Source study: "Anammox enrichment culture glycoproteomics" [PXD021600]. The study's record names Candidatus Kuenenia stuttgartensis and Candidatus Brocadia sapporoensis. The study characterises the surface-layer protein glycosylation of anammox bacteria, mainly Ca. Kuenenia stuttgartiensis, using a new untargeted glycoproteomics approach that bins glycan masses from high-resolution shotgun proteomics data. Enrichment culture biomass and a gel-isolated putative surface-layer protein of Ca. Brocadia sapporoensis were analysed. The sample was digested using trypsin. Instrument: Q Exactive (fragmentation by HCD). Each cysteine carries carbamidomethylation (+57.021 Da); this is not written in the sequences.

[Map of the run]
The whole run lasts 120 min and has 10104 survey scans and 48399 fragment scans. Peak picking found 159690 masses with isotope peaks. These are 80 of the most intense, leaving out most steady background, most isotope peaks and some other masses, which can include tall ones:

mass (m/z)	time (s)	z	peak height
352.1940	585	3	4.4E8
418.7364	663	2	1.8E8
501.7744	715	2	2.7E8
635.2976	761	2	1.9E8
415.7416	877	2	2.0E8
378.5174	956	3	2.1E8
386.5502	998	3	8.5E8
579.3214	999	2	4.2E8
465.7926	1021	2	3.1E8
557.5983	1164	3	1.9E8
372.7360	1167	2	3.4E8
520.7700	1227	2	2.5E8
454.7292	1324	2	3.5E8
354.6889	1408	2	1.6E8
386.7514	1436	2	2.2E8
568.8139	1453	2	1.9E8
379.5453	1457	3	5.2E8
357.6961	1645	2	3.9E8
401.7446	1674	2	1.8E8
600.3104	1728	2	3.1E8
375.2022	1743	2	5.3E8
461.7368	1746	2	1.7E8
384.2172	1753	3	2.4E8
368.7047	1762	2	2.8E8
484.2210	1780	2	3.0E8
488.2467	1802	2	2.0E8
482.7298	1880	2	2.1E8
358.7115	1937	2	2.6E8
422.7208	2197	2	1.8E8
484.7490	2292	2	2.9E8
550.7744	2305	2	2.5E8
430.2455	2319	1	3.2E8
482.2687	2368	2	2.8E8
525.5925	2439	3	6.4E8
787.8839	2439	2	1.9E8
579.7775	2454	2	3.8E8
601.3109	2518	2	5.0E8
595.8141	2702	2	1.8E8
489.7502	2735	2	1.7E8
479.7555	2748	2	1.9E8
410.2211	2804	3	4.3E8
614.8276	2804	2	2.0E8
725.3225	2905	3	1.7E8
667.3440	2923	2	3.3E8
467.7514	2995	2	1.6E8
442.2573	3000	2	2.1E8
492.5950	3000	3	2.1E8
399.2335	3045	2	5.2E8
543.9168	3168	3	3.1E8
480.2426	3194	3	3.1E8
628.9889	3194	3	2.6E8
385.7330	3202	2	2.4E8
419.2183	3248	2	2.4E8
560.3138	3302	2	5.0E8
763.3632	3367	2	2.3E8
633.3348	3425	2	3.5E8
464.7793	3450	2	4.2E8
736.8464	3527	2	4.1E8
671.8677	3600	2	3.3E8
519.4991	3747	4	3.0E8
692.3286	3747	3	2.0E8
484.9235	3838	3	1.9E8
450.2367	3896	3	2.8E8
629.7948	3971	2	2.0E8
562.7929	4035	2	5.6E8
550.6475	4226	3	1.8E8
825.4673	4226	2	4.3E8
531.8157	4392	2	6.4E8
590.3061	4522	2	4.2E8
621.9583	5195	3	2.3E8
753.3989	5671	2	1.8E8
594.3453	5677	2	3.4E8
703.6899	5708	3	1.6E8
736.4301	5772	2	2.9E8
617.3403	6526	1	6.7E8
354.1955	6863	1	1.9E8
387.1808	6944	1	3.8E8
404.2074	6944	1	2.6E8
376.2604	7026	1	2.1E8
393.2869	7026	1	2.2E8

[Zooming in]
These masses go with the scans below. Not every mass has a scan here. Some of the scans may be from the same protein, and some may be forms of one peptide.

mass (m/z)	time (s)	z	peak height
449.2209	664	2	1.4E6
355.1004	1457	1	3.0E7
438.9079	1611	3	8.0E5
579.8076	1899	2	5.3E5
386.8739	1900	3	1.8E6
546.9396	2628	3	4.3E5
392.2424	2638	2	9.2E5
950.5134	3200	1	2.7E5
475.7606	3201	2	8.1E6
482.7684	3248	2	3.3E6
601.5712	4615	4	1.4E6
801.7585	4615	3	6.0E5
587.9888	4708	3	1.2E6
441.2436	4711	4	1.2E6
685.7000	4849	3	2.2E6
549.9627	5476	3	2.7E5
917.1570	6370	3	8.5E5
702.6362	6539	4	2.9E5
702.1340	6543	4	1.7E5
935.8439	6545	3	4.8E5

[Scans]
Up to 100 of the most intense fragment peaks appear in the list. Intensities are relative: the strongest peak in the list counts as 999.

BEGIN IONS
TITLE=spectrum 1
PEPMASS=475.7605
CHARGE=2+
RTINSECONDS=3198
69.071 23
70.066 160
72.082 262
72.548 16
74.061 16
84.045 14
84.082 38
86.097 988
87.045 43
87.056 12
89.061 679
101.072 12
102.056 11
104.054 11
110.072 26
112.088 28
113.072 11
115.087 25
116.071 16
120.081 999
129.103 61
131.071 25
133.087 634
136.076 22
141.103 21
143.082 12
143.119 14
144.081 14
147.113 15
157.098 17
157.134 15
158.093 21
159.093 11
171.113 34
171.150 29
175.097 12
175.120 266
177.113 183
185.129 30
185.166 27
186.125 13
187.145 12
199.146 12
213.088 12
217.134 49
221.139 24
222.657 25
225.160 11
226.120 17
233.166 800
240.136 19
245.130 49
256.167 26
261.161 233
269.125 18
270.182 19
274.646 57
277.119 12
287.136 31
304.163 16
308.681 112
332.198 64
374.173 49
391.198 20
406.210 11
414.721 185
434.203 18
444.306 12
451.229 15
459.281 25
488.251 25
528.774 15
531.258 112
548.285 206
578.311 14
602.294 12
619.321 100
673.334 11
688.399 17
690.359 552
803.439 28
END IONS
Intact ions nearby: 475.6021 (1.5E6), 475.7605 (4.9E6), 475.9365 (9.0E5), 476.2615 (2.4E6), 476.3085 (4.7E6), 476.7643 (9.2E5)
Likeliest peptide: FIAAPFER
Probability correct: 99%
Other contenders: none
Fragment assignments: imm P = 70.066, imm E-H2O = 84.045, imm L/I = 86.097, imm E = 102.056, imm R-NH3 = 112.088, AA-CO internal = 115.087, imm F = 120.081, AA internal = 143.082, IA-CO internal = 157.134, y1-NH3 = 158.093, y1 = 175.120, IA internal = 185.129, PF-CO internal = 217.134, a2 = 233.166, AAP internal = 240.136, PF internal = 245.130, IAA internal = 256.167, b2 = 261.161, y4^2+ = 274.646, FE internal = 277.119, y2-NH3 = 287.136, y2 = 304.163, b3 = 332.198, PFE internal = 374.173, y3-NH3 = 434.203, y3 = 451.229, y4-NH3 = 531.258, y4 = 548.285, y5-NH3 = 602.294, y5 = 619.321, y6-NH3 = 673.334, y6 = 690.359, y7 = 803.439

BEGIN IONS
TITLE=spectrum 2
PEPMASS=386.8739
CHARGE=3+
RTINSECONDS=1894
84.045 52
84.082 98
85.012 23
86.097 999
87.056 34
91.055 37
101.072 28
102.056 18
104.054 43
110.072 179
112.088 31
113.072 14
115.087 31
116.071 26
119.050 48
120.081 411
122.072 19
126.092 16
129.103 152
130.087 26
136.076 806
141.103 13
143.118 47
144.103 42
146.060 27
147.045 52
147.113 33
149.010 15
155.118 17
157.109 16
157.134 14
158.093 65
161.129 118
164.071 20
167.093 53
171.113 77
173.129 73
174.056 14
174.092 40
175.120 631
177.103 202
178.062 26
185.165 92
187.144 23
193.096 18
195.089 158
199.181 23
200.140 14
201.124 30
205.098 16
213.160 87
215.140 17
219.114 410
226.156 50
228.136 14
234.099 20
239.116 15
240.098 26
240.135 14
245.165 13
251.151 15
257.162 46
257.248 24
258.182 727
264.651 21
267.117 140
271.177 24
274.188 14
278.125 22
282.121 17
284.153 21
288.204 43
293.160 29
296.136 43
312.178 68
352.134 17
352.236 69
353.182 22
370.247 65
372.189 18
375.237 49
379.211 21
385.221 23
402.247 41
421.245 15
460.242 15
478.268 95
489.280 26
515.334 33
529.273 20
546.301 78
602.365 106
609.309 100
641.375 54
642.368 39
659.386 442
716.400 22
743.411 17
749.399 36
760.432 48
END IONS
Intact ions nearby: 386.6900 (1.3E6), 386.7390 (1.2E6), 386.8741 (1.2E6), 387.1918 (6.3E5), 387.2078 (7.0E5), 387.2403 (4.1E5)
Likeliest peptide: GFGHTIGNSLR
Probability correct: 99%
Other contenders: none
Fragment assignments: imm L/I = 86.097, imm N = 87.056, imm H = 110.072, imm R-NH3 = 112.088, imm F = 120.081, y1-H2O = 157.109, y1-NH3 = 158.093, y1 = 175.120, a2 = 177.103, b2 = 205.098, y5-H2O^2+ = 264.651, y2-NH3 = 271.177, GHT-H2O internal = 278.125, y2 = 288.204, GHT internal = 296.136, IGNS internal = 372.189, y3 = 375.237, y4 = 489.280, y5-NH3 = 529.273, y5 = 546.301, y6-H2O = 641.375, y6 = 659.386, y7-NH3 = 743.411, y7 = 760.432

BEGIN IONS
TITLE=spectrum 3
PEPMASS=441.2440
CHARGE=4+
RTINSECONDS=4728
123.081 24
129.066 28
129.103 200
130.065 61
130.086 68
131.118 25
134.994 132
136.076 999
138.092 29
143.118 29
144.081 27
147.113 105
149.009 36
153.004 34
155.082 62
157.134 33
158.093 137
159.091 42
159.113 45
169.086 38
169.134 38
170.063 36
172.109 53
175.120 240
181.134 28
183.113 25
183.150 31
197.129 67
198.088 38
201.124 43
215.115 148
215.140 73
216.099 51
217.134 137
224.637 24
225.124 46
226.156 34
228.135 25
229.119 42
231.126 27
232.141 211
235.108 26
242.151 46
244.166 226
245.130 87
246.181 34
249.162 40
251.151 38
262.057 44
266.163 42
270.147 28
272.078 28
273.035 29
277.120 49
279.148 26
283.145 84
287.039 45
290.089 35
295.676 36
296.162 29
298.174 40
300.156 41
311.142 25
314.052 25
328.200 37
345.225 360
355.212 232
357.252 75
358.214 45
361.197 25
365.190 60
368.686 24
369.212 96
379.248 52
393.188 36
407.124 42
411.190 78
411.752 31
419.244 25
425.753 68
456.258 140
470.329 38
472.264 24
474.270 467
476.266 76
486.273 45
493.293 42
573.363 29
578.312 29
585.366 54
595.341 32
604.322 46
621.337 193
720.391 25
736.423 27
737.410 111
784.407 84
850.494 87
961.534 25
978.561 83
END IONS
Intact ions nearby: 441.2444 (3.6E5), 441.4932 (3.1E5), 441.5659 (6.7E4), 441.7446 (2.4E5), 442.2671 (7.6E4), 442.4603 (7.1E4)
Likeliest peptide: KHLNPFIQYFEIGR
Probability correct: 99%
Other contenders: none
Fragment assignments: imm Y = 136.076, y1-NH3 = 158.093, y1 = 175.120, y2-NH3 = 215.115, PF-CO internal = 217.134, LN internal = 228.135, y2 = 232.141, IQ internal = 242.151, PF internal = 245.130, HL internal = 251.151, b2 = 266.163, FE internal = 277.120, YF-CO internal = 283.145, b5^2+ = 295.676, EIG internal = 300.156, YF internal = 311.142, y3-NH3 = 328.200, y3 = 345.225, PFI internal = 358.214, b6^2+ = 369.212, b3 = 379.248, b7^2+ = 425.753, y4-H2O = 456.258, y4 = 474.270, b4-NH3 = 476.266, PFIQ internal = 486.273, b4 = 493.293, y5-NH3 = 604.322, y5 = 621.337, b6-NH3 = 720.391, b6 = 737.410, y6 = 784.407, b7 = 850.494, b8-NH3 = 961.534, b8 = 978.561

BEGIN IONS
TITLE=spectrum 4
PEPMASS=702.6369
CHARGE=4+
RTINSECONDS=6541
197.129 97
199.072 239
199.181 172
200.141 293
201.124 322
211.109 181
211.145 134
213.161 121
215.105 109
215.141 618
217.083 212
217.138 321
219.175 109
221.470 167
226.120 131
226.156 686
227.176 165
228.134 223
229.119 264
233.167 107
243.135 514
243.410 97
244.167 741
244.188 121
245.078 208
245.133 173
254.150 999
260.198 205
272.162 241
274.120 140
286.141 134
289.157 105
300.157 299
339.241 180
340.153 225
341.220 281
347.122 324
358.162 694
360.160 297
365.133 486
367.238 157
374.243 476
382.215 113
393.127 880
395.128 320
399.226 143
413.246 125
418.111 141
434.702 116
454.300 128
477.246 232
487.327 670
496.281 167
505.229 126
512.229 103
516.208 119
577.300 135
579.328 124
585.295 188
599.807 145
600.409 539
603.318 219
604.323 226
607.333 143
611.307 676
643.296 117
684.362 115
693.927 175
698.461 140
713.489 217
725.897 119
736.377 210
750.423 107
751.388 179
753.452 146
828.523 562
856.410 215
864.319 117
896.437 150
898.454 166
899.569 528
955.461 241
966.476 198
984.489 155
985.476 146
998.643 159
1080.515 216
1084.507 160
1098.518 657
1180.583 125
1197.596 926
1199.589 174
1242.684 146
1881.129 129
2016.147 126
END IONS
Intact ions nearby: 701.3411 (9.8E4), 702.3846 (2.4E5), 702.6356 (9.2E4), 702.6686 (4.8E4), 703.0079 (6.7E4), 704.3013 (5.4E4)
Likeliest peptide: IEGVAHEFTNVPGVIEDVADIILNIK isolated at M+2
Probability correct: 99%
Other contenders: none
Fragment assignments: a2 = 215.141, GVA internal = 228.134, b2 = 243.135, y4^2+ = 244.167, VPG internal = 254.150, y2 = 260.198, a3 = 272.162, EGV internal = 286.141, b3 = 300.157, IED-H2O internal = 340.153, ILN internal = 341.220, IED internal = 358.162, PGVI internal = 367.238, y3 = 374.243, b4 = 399.226, y4 = 487.327, PGVIE internal = 496.281, y5 = 600.409, PGVIED internal = 611.307, y6 = 713.489, y7 = 828.523, y8 = 899.569, b9-H2O = 966.476, b9 = 984.489, y9 = 998.643, b10-H2O = 1080.515, b10 = 1098.518, b11-NH3 = 1180.583, b11 = 1197.596, y11 = 1242.684

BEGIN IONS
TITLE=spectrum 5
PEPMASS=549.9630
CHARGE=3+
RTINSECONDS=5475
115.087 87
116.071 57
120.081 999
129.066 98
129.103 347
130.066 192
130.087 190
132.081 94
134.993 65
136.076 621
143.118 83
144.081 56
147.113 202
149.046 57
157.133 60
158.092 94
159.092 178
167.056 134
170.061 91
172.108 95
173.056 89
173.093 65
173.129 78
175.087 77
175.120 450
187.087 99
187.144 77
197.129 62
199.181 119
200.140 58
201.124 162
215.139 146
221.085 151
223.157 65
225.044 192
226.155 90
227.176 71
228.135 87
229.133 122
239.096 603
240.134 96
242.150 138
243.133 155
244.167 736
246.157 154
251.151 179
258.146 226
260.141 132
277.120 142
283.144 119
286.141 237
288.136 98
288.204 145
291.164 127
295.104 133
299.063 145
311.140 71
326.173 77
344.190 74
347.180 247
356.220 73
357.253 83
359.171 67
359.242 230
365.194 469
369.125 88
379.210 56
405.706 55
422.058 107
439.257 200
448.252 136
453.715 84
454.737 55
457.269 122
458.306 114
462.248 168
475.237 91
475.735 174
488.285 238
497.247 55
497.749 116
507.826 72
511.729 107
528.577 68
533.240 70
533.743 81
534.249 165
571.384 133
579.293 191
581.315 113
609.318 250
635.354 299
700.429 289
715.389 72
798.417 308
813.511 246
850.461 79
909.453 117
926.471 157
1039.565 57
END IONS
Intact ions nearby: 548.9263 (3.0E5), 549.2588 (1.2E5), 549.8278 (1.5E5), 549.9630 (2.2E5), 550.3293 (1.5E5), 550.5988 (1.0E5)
Likeliest peptide: HLNPFIQYFEIGR[+14.0157]
Probability correct: 65%
Other contenders: none
Fragment assignments: imm F = 120.081, imm Y = 136.076, y1-NH3 = 172.108, a2 = 223.157, y2-NH3 = 229.133, y2 = 246.157, b2 = 251.151, b3-H2O = 347.180, NPF internal = 359.171, y3 = 359.242, b3 = 365.194, y7-H2O^2+ = 454.737, b4 = 462.248, y4 = 488.285, b5 = 609.318, y5 = 635.354, y6 = 798.417, b7 = 850.461, y7-NH3 = 909.453, y7 = 926.471, y8 = 1039.565

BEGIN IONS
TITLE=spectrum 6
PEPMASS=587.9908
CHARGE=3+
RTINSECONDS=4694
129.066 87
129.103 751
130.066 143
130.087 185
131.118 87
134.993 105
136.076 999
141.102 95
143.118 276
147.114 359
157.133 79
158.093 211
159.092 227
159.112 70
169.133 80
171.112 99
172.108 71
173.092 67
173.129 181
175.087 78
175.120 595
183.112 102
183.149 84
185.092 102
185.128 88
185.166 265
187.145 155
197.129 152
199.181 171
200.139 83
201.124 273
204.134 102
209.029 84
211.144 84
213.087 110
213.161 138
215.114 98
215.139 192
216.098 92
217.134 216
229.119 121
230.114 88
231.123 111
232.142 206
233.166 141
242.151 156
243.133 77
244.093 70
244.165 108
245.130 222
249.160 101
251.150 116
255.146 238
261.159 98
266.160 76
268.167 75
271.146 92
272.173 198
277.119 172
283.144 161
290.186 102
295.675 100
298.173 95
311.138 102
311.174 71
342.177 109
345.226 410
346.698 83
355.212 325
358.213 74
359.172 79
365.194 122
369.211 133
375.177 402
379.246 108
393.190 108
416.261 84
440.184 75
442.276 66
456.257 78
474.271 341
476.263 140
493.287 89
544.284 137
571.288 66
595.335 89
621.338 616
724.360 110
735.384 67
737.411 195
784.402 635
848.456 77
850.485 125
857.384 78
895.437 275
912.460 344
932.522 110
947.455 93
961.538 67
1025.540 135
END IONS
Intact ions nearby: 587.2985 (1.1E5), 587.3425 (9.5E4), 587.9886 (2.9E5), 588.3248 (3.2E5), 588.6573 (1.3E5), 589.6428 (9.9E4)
The same neutral mass as scan 3, in a different charge state. Recurring here: that scan's b6^2+, b7, y1, y2, y3, y4, y5 and y6.
Likeliest peptide: KHLNPFIQYFEIGR
Probability correct: 99%
Other contenders: none
Fragment assignments: imm Y = 136.076, y1-NH3 = 158.093, y1 = 175.120, y2-NH3 = 215.114, y2 = 232.142, b2 = 266.160, b5^2+ = 295.675, y5^2+ = 311.174, y3 = 345.226, PFI internal = 358.213, NPF internal = 359.172, HLN internal = 365.194, b6^2+ = 369.211, b3 = 379.246, YFE internal = 440.184, y4-H2O = 456.257, y4 = 474.271, b4-NH3 = 476.263, b4 = 493.287, y5 = 621.338, b6 = 737.411, y6 = 784.402, b7 = 850.485, y7-NH3 = 895.437, y7 = 912.460, b8-NH3 = 961.538, y8 = 1025.540

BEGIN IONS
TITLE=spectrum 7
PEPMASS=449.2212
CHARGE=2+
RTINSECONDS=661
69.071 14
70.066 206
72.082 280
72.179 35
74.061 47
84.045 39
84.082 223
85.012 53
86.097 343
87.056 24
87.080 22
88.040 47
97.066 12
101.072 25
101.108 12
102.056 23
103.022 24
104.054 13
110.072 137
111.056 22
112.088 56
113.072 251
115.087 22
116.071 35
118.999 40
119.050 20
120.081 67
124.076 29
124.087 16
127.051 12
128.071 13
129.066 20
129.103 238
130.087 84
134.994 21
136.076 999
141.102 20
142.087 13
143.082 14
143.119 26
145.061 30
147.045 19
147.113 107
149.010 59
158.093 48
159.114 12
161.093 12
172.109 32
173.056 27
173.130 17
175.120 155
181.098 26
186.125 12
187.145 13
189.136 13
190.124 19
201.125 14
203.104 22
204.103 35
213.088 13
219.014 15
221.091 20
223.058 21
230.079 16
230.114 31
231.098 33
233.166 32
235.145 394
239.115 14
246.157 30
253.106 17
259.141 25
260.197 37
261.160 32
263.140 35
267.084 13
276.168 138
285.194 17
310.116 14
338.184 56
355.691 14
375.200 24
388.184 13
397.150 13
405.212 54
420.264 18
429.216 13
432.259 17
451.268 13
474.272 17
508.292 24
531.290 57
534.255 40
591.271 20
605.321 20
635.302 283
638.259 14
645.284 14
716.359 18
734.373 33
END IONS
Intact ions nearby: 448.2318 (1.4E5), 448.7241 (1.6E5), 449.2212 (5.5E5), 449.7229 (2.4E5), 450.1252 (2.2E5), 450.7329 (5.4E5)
Likeliest peptide: YVTEETR
Probability correct: 99%
Other contenders: none
Fragment assignments: imm V = 72.082, imm T = 74.061, imm E-H2O = 84.045, imm E = 102.056, imm R-NH3 = 112.088, imm Y = 136.076, y1-NH3 = 158.093, VT-CO internal = 173.130, y1 = 175.120, VT internal = 201.125, TE-CO internal = 203.104, TE-H2O internal = 213.088, TE internal = 231.098, a2 = 235.145, y2-NH3 = 259.141, b2 = 263.140, y2 = 276.168, y3-NH3 = 388.184, y3 = 405.212, y4 = 534.255, y5 = 635.302, y6-H2O = 716.359, y6 = 734.373

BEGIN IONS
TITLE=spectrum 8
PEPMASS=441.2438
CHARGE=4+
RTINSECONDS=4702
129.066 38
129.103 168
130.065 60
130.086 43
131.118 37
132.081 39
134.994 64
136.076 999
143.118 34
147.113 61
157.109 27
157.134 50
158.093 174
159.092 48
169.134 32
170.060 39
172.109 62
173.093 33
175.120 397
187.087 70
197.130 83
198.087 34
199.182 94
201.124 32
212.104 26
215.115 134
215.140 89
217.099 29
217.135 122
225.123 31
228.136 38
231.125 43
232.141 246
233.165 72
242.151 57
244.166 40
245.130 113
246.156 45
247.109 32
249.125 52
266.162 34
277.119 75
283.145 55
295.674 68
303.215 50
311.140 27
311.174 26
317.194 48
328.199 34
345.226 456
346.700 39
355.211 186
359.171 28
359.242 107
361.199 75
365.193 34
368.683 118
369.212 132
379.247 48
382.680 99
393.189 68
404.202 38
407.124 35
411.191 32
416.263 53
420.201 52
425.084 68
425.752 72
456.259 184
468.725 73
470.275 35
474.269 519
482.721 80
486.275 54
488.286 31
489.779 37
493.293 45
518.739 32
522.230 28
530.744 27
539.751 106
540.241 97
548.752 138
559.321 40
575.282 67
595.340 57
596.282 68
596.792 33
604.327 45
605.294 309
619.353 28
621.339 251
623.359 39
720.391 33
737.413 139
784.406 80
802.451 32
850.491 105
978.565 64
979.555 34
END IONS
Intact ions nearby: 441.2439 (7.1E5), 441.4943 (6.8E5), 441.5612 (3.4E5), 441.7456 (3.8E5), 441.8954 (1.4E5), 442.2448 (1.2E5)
Same precursor as scan 3 and at about the same time. Recurring here: scan 3's b7^2+, b8, y1, y2, y3, y4, y5 and y6.
Likeliest peptide: KHLNPFIQYFEIGR
Probability correct: 99%
Other contenders: none
Fragment assignments: imm Y = 136.076, y1-H2O = 157.109, y1-NH3 = 158.093, y1 = 175.120, NP internal = 212.104, y2-NH3 = 215.115, PF-CO internal = 217.135, LN internal = 228.136, y2 = 232.141, IQ internal = 242.151, PF internal = 245.130, FE-CO internal = 249.125, b2 = 266.162, FE internal = 277.119, YF-CO internal = 283.145, b5^2+ = 295.674, YF internal = 311.140, y5^2+ = 311.174, y3-NH3 = 328.199, y3 = 345.226, NPF internal = 359.171, HLN internal = 365.193, b6^2+ = 369.212, b3 = 379.247, b7^2+ = 425.752, y4-H2O = 456.259, y4 = 474.269, PFIQ internal = 486.275, b8^2+ = 489.779, b4 = 493.293, y5 = 621.339, b6-NH3 = 720.391, b6 = 737.413, y6 = 784.406, b7 = 850.491, b8 = 978.565

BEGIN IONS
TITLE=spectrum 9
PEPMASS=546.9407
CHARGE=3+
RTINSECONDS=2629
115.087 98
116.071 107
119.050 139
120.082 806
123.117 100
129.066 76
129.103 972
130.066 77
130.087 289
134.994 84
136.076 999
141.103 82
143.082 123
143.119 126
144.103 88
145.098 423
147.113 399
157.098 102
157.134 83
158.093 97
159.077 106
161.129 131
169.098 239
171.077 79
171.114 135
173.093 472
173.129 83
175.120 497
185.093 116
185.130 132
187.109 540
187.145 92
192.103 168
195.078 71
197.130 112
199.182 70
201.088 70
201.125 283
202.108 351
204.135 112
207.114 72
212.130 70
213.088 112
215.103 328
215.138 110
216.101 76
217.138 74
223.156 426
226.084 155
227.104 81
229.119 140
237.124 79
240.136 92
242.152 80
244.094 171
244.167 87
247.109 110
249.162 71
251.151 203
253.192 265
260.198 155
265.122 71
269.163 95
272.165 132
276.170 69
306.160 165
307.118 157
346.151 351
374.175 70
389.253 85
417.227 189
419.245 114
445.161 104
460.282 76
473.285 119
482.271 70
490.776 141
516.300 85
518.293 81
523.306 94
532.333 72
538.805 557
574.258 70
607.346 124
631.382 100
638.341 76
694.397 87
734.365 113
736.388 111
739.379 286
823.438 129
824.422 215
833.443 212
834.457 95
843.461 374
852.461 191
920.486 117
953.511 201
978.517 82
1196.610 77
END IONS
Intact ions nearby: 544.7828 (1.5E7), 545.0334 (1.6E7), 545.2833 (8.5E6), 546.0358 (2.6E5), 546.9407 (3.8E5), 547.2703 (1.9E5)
Likeliest peptide: VDVENETLTDRYGK
Probability correct: 99%
Other contenders: none
Fragment assignments: y1-H2O = 129.103, y1-NH3 = 130.087, imm Y = 136.076, y1 = 147.113, a2 = 187.109, y2 = 204.135, b2 = 215.103, y4 = 523.306, y6 = 739.379, y7-H2O = 834.457, y7 = 852.461, y8 = 953.511
Probably co-isolated: TASPEFAELK (2+, m/z 546.78): b2 = 173.093, y2 = 260.198, y4 = 460.282, y5 = 607.346, y6 = 736.388, y7 = 833.443

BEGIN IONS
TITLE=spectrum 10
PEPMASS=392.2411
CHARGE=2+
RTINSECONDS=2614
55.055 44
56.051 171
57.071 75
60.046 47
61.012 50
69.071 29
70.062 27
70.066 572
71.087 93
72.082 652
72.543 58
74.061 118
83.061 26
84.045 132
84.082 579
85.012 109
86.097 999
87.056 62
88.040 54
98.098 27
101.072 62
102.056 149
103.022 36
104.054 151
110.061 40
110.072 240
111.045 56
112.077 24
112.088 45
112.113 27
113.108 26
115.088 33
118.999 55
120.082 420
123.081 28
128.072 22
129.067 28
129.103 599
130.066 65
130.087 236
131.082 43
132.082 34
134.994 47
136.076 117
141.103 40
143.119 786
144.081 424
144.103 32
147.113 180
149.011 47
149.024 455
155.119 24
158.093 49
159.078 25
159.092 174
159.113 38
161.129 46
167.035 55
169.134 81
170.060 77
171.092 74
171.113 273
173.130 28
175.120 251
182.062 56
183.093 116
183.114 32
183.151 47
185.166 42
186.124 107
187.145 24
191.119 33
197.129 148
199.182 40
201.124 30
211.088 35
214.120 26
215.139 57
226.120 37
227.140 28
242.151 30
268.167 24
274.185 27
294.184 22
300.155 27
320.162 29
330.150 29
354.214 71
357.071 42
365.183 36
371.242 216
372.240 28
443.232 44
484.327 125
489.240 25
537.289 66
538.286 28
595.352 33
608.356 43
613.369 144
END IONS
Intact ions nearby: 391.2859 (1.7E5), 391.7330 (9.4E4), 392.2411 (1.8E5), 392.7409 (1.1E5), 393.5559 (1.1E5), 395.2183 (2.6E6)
Likeliest peptide: GLELPVR
Probability correct: 99%
Other contenders: none
Fragment assignments: imm P = 70.066, imm V = 72.082, imm E-H2O = 84.045, imm L/I = 86.097, imm E = 102.056, imm R-NH3 = 112.088, a2 = 143.119, y1-NH3 = 158.093, b2 = 171.113, y1 = 175.120, y2 = 274.185, b3 = 300.155, y3-NH3 = 354.214, y3 = 371.242, y4 = 484.327, y5-H2O = 595.352, y5 = 613.369

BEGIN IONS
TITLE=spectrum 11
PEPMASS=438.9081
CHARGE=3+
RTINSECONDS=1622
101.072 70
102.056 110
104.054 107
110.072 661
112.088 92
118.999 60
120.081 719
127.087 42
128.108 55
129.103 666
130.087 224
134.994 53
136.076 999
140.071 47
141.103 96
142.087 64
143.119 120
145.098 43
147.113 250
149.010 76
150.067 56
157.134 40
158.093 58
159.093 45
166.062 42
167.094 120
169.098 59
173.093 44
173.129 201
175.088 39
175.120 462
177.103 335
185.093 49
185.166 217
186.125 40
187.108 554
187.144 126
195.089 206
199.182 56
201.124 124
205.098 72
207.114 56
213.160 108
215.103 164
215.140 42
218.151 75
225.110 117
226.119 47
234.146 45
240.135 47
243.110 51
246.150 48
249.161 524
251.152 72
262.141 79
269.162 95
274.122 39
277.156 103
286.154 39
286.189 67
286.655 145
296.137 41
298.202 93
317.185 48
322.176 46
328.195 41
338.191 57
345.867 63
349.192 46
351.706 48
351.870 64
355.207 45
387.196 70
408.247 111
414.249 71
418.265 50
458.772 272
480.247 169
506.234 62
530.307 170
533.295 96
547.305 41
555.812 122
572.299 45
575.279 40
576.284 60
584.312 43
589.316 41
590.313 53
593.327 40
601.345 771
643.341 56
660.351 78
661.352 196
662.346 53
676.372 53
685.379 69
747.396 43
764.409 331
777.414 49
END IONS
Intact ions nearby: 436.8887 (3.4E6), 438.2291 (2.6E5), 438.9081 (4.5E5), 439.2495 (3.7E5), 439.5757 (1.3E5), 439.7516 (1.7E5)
Likeliest peptide: GFGHTIGNSLRR
Probability correct: 70%
Other contenders: none
Fragment assignments: imm H = 110.072, imm R-NH3 = 112.088, imm F = 120.081, y1-NH3 = 158.093, y1 = 175.120, a2 = 177.103, b2 = 205.098, GHT internal = 296.137, y6^2+ = 351.706, y9^3+ = 351.870, y7^2+ = 408.247, y8^2+ = 458.772, y10-NH3^2+ = 547.305, y10^2+ = 555.812, y6-NH3 = 685.379

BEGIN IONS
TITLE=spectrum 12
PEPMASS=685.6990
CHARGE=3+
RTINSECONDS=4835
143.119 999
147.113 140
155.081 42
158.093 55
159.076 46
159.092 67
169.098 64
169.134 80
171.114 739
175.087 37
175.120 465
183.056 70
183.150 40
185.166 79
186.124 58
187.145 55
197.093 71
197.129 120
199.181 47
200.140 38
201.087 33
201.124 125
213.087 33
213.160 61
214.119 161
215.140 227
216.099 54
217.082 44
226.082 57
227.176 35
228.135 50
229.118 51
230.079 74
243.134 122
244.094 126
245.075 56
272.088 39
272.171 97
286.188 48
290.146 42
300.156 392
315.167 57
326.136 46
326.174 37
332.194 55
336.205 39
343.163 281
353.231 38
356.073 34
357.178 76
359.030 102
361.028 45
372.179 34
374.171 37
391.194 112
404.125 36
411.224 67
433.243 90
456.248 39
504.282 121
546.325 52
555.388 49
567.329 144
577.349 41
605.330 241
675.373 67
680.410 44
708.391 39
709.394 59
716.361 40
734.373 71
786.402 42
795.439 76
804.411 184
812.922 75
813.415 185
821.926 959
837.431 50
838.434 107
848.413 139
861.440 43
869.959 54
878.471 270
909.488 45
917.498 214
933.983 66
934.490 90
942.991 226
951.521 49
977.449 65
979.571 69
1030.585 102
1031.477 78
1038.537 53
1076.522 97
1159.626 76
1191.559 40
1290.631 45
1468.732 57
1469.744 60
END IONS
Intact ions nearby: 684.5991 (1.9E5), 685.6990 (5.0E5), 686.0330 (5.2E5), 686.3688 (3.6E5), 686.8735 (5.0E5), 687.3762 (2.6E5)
Relative to scan 10, this peptide measures about 1271.61 Da heavier. Recurring here: that scan's b2, b3 and y1.
Likeliest peptide: GLELPVRVDVENETLTDR
Probability correct: 99%
Other contenders: none
Fragment assignments: a2 = 143.119, y1-NH3 = 158.093, PV-CO internal = 169.134, b2 = 171.114, y1 = 175.120, TL-CO internal = 187.145, PV internal = 197.129, VE-CO internal = 201.124, TL internal = 215.140, EN-CO internal = 216.099, TD internal = 217.082, EN-H2O internal = 226.082, VE internal = 229.118, LE internal = 243.134, EN internal = 244.094, y2 = 290.146, b3 = 300.156, VEN internal = 343.163, PVR internal = 353.231, y3-NH3 = 374.171, y3 = 391.194, y4 = 504.282, PVRVD internal = 567.329, y5 = 605.330, y6-H2O = 716.361, y6 = 734.373, y14-H2O^2+ = 812.922, y14-NH3^2+ = 813.415, y14^2+ = 821.926, y7 = 848.413, y15-NH3^2+ = 869.959, y15^2+ = 878.471, y16-H2O^2+ = 933.983, y16-NH3^2+ = 934.490, y16^2+ = 942.991, y8 = 977.449, b9 = 979.571, y9 = 1076.522, y10 = 1191.559, y11 = 1290.631

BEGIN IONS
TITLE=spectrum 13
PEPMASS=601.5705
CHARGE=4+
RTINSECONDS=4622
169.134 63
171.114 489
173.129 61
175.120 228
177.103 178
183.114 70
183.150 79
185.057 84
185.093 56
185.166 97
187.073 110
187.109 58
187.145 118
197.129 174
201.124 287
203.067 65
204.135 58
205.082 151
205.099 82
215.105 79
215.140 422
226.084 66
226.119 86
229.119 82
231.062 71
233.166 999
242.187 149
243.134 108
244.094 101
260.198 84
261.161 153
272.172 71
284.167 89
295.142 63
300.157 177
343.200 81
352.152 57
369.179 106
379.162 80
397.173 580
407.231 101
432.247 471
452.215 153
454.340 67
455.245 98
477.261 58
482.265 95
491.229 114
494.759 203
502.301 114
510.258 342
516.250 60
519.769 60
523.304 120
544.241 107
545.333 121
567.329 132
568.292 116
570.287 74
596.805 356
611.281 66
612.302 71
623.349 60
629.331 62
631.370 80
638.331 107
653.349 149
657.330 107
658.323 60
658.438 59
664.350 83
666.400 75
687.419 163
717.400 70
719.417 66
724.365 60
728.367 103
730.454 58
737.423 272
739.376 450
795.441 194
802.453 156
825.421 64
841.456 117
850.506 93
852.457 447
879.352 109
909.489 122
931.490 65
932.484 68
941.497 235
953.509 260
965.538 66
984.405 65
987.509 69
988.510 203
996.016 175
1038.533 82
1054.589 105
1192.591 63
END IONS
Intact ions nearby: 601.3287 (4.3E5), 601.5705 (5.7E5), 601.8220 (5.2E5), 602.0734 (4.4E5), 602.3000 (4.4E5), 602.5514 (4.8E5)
Against scan 12, the neutral mass is about 348.18 Da heavier. Shared peaks include scan 12's b2 and b3. Shifted by that mass: that scan's y1 to 523.304 (y4 here), y2 to 638.331 (y5 here), y3 to 739.376 (y6 here), y4 to 852.457 (y7 here), y5 to 953.509 (y8 here).
Likeliest peptide: GLELPVRVDVENETLTDRYGK
Probability correct: 90%
Other contenders: none
Fragment assignments: b2 = 171.114, y2-NH3 = 187.109, y2 = 204.135, b3 = 300.157, y8^2+ = 477.261, y4 = 523.304, y5 = 638.331, y17^3+ = 664.350, y6 = 739.376, y7 = 852.457, b17-NH3^2+ = 932.484, y8 = 953.509, y17-NH3^2+ = 987.509, y17^2+ = 996.016

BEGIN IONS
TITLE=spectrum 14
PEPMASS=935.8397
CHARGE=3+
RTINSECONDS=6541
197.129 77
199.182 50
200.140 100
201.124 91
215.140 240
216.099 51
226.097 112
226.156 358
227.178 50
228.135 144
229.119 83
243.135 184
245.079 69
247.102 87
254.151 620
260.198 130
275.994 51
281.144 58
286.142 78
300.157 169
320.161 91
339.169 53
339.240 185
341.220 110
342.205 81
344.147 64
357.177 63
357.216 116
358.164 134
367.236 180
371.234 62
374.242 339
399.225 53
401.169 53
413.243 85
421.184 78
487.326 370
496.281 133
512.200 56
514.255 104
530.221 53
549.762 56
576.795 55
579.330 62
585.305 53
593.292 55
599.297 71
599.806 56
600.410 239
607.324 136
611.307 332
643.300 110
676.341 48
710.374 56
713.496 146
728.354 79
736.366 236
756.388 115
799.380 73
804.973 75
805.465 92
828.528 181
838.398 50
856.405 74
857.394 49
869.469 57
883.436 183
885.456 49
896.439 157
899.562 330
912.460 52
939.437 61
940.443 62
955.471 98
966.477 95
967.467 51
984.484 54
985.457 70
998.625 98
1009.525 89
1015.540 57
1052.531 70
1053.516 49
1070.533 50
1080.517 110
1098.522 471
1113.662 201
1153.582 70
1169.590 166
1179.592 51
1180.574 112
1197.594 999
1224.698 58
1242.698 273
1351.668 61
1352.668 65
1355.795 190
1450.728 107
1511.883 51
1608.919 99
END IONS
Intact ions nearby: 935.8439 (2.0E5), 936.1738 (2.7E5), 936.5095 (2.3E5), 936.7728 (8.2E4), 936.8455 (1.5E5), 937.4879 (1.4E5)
Likeliest peptide: IEGVAHEFTNVPGVIEDVADIILNIK
Probability correct: 99%
Other contenders: none
Fragment assignments: VP internal = 197.129, II-CO internal = 199.182, LN-CO internal = 200.140, DI-CO internal = 201.124, a2 = 215.140, TN internal = 216.099, II internal = 227.178, LN internal = 228.135, DI internal = 229.119, b2 = 243.135, ED internal = 245.079, VPG internal = 254.151, y2 = 260.198, EGV internal = 286.142, b3 = 300.157, ILN internal = 341.220, VIE internal = 342.205, EDV internal = 344.147, EGVA internal = 357.177, y3-NH3 = 357.216, IED internal = 358.164, PGVI internal = 367.236, y3 = 374.242, b4 = 399.225, DVAD internal = 401.169, ADII internal = 413.243, y4 = 487.326, PGVIE internal = 496.281, b10^2+ = 549.762, a6 = 579.330, b11^2+ = 599.297, y5 = 600.410, b6 = 607.324, PGVIED internal = 611.307, b13^2+ = 676.341, y6 = 713.496, b7 = 736.366, y15^2+ = 804.973, y7 = 828.528, b8 = 883.436, y8 = 899.562, b9-H2O = 966.477, b9 = 984.484, y9 = 998.625, a10 = 1070.533, b10-H2O = 1080.517, b10 = 1098.522, y10 = 1113.662, b11-H2O = 1179.592, b11-NH3 = 1180.574, b11 = 1197.594, y11-H2O = 1224.698, y11 = 1242.698, b13 = 1351.668, b13 iso1 = 1352.668, y12 = 1355.795, b14 = 1450.728, y14 = 1511.883, y15 = 1608.919

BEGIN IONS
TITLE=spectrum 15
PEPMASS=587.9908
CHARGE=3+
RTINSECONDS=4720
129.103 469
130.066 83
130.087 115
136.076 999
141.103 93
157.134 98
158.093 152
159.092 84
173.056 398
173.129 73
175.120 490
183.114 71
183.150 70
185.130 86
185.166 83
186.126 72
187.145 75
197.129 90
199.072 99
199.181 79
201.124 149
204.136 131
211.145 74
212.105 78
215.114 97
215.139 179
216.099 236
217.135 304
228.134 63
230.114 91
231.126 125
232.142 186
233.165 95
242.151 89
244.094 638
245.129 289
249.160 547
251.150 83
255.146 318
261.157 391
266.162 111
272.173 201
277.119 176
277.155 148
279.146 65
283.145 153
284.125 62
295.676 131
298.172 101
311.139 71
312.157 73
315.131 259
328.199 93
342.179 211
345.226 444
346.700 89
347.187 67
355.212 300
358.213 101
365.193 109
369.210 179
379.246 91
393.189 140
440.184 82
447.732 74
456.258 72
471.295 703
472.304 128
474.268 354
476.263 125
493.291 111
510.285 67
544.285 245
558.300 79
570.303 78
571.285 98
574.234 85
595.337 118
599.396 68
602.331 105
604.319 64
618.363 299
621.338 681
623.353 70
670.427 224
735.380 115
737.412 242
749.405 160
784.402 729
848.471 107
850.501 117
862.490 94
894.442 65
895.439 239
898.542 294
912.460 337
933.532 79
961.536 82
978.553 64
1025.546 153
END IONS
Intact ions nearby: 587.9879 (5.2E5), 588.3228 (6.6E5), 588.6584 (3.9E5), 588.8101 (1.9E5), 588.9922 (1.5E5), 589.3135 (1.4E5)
Same precursor as scan 6 and at about the same time. The peaks in common include scan 6's y1, y2, y3, y4, y5, y6, y7 and y8.
Likeliest peptide: KHLNPFIQYFEIGR
Probability correct: 99%
Other contenders: none
Fragment assignments: imm Y = 136.076, y1-NH3 = 158.093, y1 = 175.120, y2-NH3 = 215.114, y2 = 232.142, b2 = 266.162, b5^2+ = 295.676, y3-NH3 = 328.199, y3 = 345.226, PFI internal = 358.213, HLN internal = 365.193, b6^2+ = 369.210, b3 = 379.246, YFE internal = 440.184, y7-H2O^2+ = 447.732, y4-H2O = 456.258, y4 = 474.268, b4-NH3 = 476.263, b4 = 493.291, y5 = 621.338, b6 = 737.412, y6 = 784.402, b7 = 850.501, y7-NH3 = 895.439, y7 = 912.460, b8-NH3 = 961.536, b8 = 978.553, y8 = 1025.546

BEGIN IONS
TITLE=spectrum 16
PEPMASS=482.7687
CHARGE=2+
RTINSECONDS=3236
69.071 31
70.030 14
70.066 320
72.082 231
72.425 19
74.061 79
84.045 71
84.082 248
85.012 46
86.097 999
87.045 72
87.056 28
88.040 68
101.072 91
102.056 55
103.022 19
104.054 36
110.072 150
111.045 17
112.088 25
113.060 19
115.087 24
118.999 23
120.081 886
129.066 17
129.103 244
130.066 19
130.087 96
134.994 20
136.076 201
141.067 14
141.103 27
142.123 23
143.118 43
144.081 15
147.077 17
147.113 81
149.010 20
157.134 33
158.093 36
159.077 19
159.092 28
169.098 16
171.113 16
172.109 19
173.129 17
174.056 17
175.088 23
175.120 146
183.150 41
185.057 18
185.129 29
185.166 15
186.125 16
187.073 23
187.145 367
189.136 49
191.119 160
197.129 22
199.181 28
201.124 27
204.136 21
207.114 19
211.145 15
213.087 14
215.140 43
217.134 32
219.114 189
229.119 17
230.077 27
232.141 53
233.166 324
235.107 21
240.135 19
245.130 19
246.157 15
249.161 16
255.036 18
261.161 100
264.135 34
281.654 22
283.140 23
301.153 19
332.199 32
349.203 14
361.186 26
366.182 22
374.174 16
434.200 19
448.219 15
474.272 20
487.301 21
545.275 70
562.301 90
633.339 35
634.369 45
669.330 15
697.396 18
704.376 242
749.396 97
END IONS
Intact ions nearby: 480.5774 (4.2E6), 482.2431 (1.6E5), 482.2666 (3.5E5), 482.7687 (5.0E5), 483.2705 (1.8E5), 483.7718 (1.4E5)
Likeliest peptide: FIAAPFE[+14.0157]R
Probability correct: 25%
Other contenders: none
Fragment assignments: imm P = 70.066, imm L/I = 86.097, imm R-NH3 = 112.088, imm F = 120.081, AP-CO internal = 141.103, IA-CO internal = 157.134, y1-NH3 = 158.093, AP internal = 169.098, y1 = 175.120, IA internal = 185.129, PF-CO internal = 217.134, a2 = 233.166, AAP internal = 240.135, PF internal = 245.130, b2 = 261.161, y4^2+ = 281.654, y2-NH3 = 301.153, b3 = 332.199, y3-NH3 = 448.219, y4-NH3 = 545.275, y4 = 562.301, y5 = 633.339, y6 = 704.376

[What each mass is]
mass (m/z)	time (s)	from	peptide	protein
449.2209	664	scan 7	YVTEETR	rpoA
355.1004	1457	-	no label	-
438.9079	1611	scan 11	GFGHTIGNSLRR (uncertain)	rpoA, if the peptide is right
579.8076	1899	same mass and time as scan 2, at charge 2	GFGHTIGNSLR	rpoA
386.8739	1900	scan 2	GFGHTIGNSLR	rpoA
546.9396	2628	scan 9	VDVENETLTDRYGK	rpoA
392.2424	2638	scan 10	GLELPVR	rpoA
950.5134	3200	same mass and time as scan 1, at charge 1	FIAAPFER	rpoA
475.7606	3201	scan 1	FIAAPFER	rpoA
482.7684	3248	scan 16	FIAAPFE[+14.0157]R (only a guess)	rpoA, if the peptide is right
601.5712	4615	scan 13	GLELPVRVDVENETLTDRYGK	rpoA
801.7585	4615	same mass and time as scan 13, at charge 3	GLELPVRVDVENETLTDRYGK	rpoA
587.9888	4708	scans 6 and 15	KHLNPFIQYFEIGR	rpoA
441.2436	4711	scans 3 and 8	KHLNPFIQYFEIGR	rpoA
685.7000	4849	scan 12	GLELPVRVDVENETLTDR	rpoA
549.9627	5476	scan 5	HLNPFIQYFEIGR[+14.0157] (uncertain)	rpoA, if the peptide is right
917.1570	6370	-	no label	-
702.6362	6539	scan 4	IEGVAHEFTNVPGVIEDVADIILNIK isolated at M+2	rpoA
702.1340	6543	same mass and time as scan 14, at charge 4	IEGVAHEFTNVPGVIEDVADIILNIK	rpoA
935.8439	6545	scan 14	IEGVAHEFTNVPGVIEDVADIILNIK	rpoA

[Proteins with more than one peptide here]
- Scans 1, 2, 3, 4, 6, 7, 8, 9, 10, 12, 13, 14 and 15: 9 peptides of DNA-directed RNA polymerase subunit alpha (rpoA, Q1Q168, Kuenenia stuttgartiensis). These scans cover residues 7-46, 63-88, 183-189 and 224-237 of its 338 residues. Scans 5, 11 and 16 may belong here too.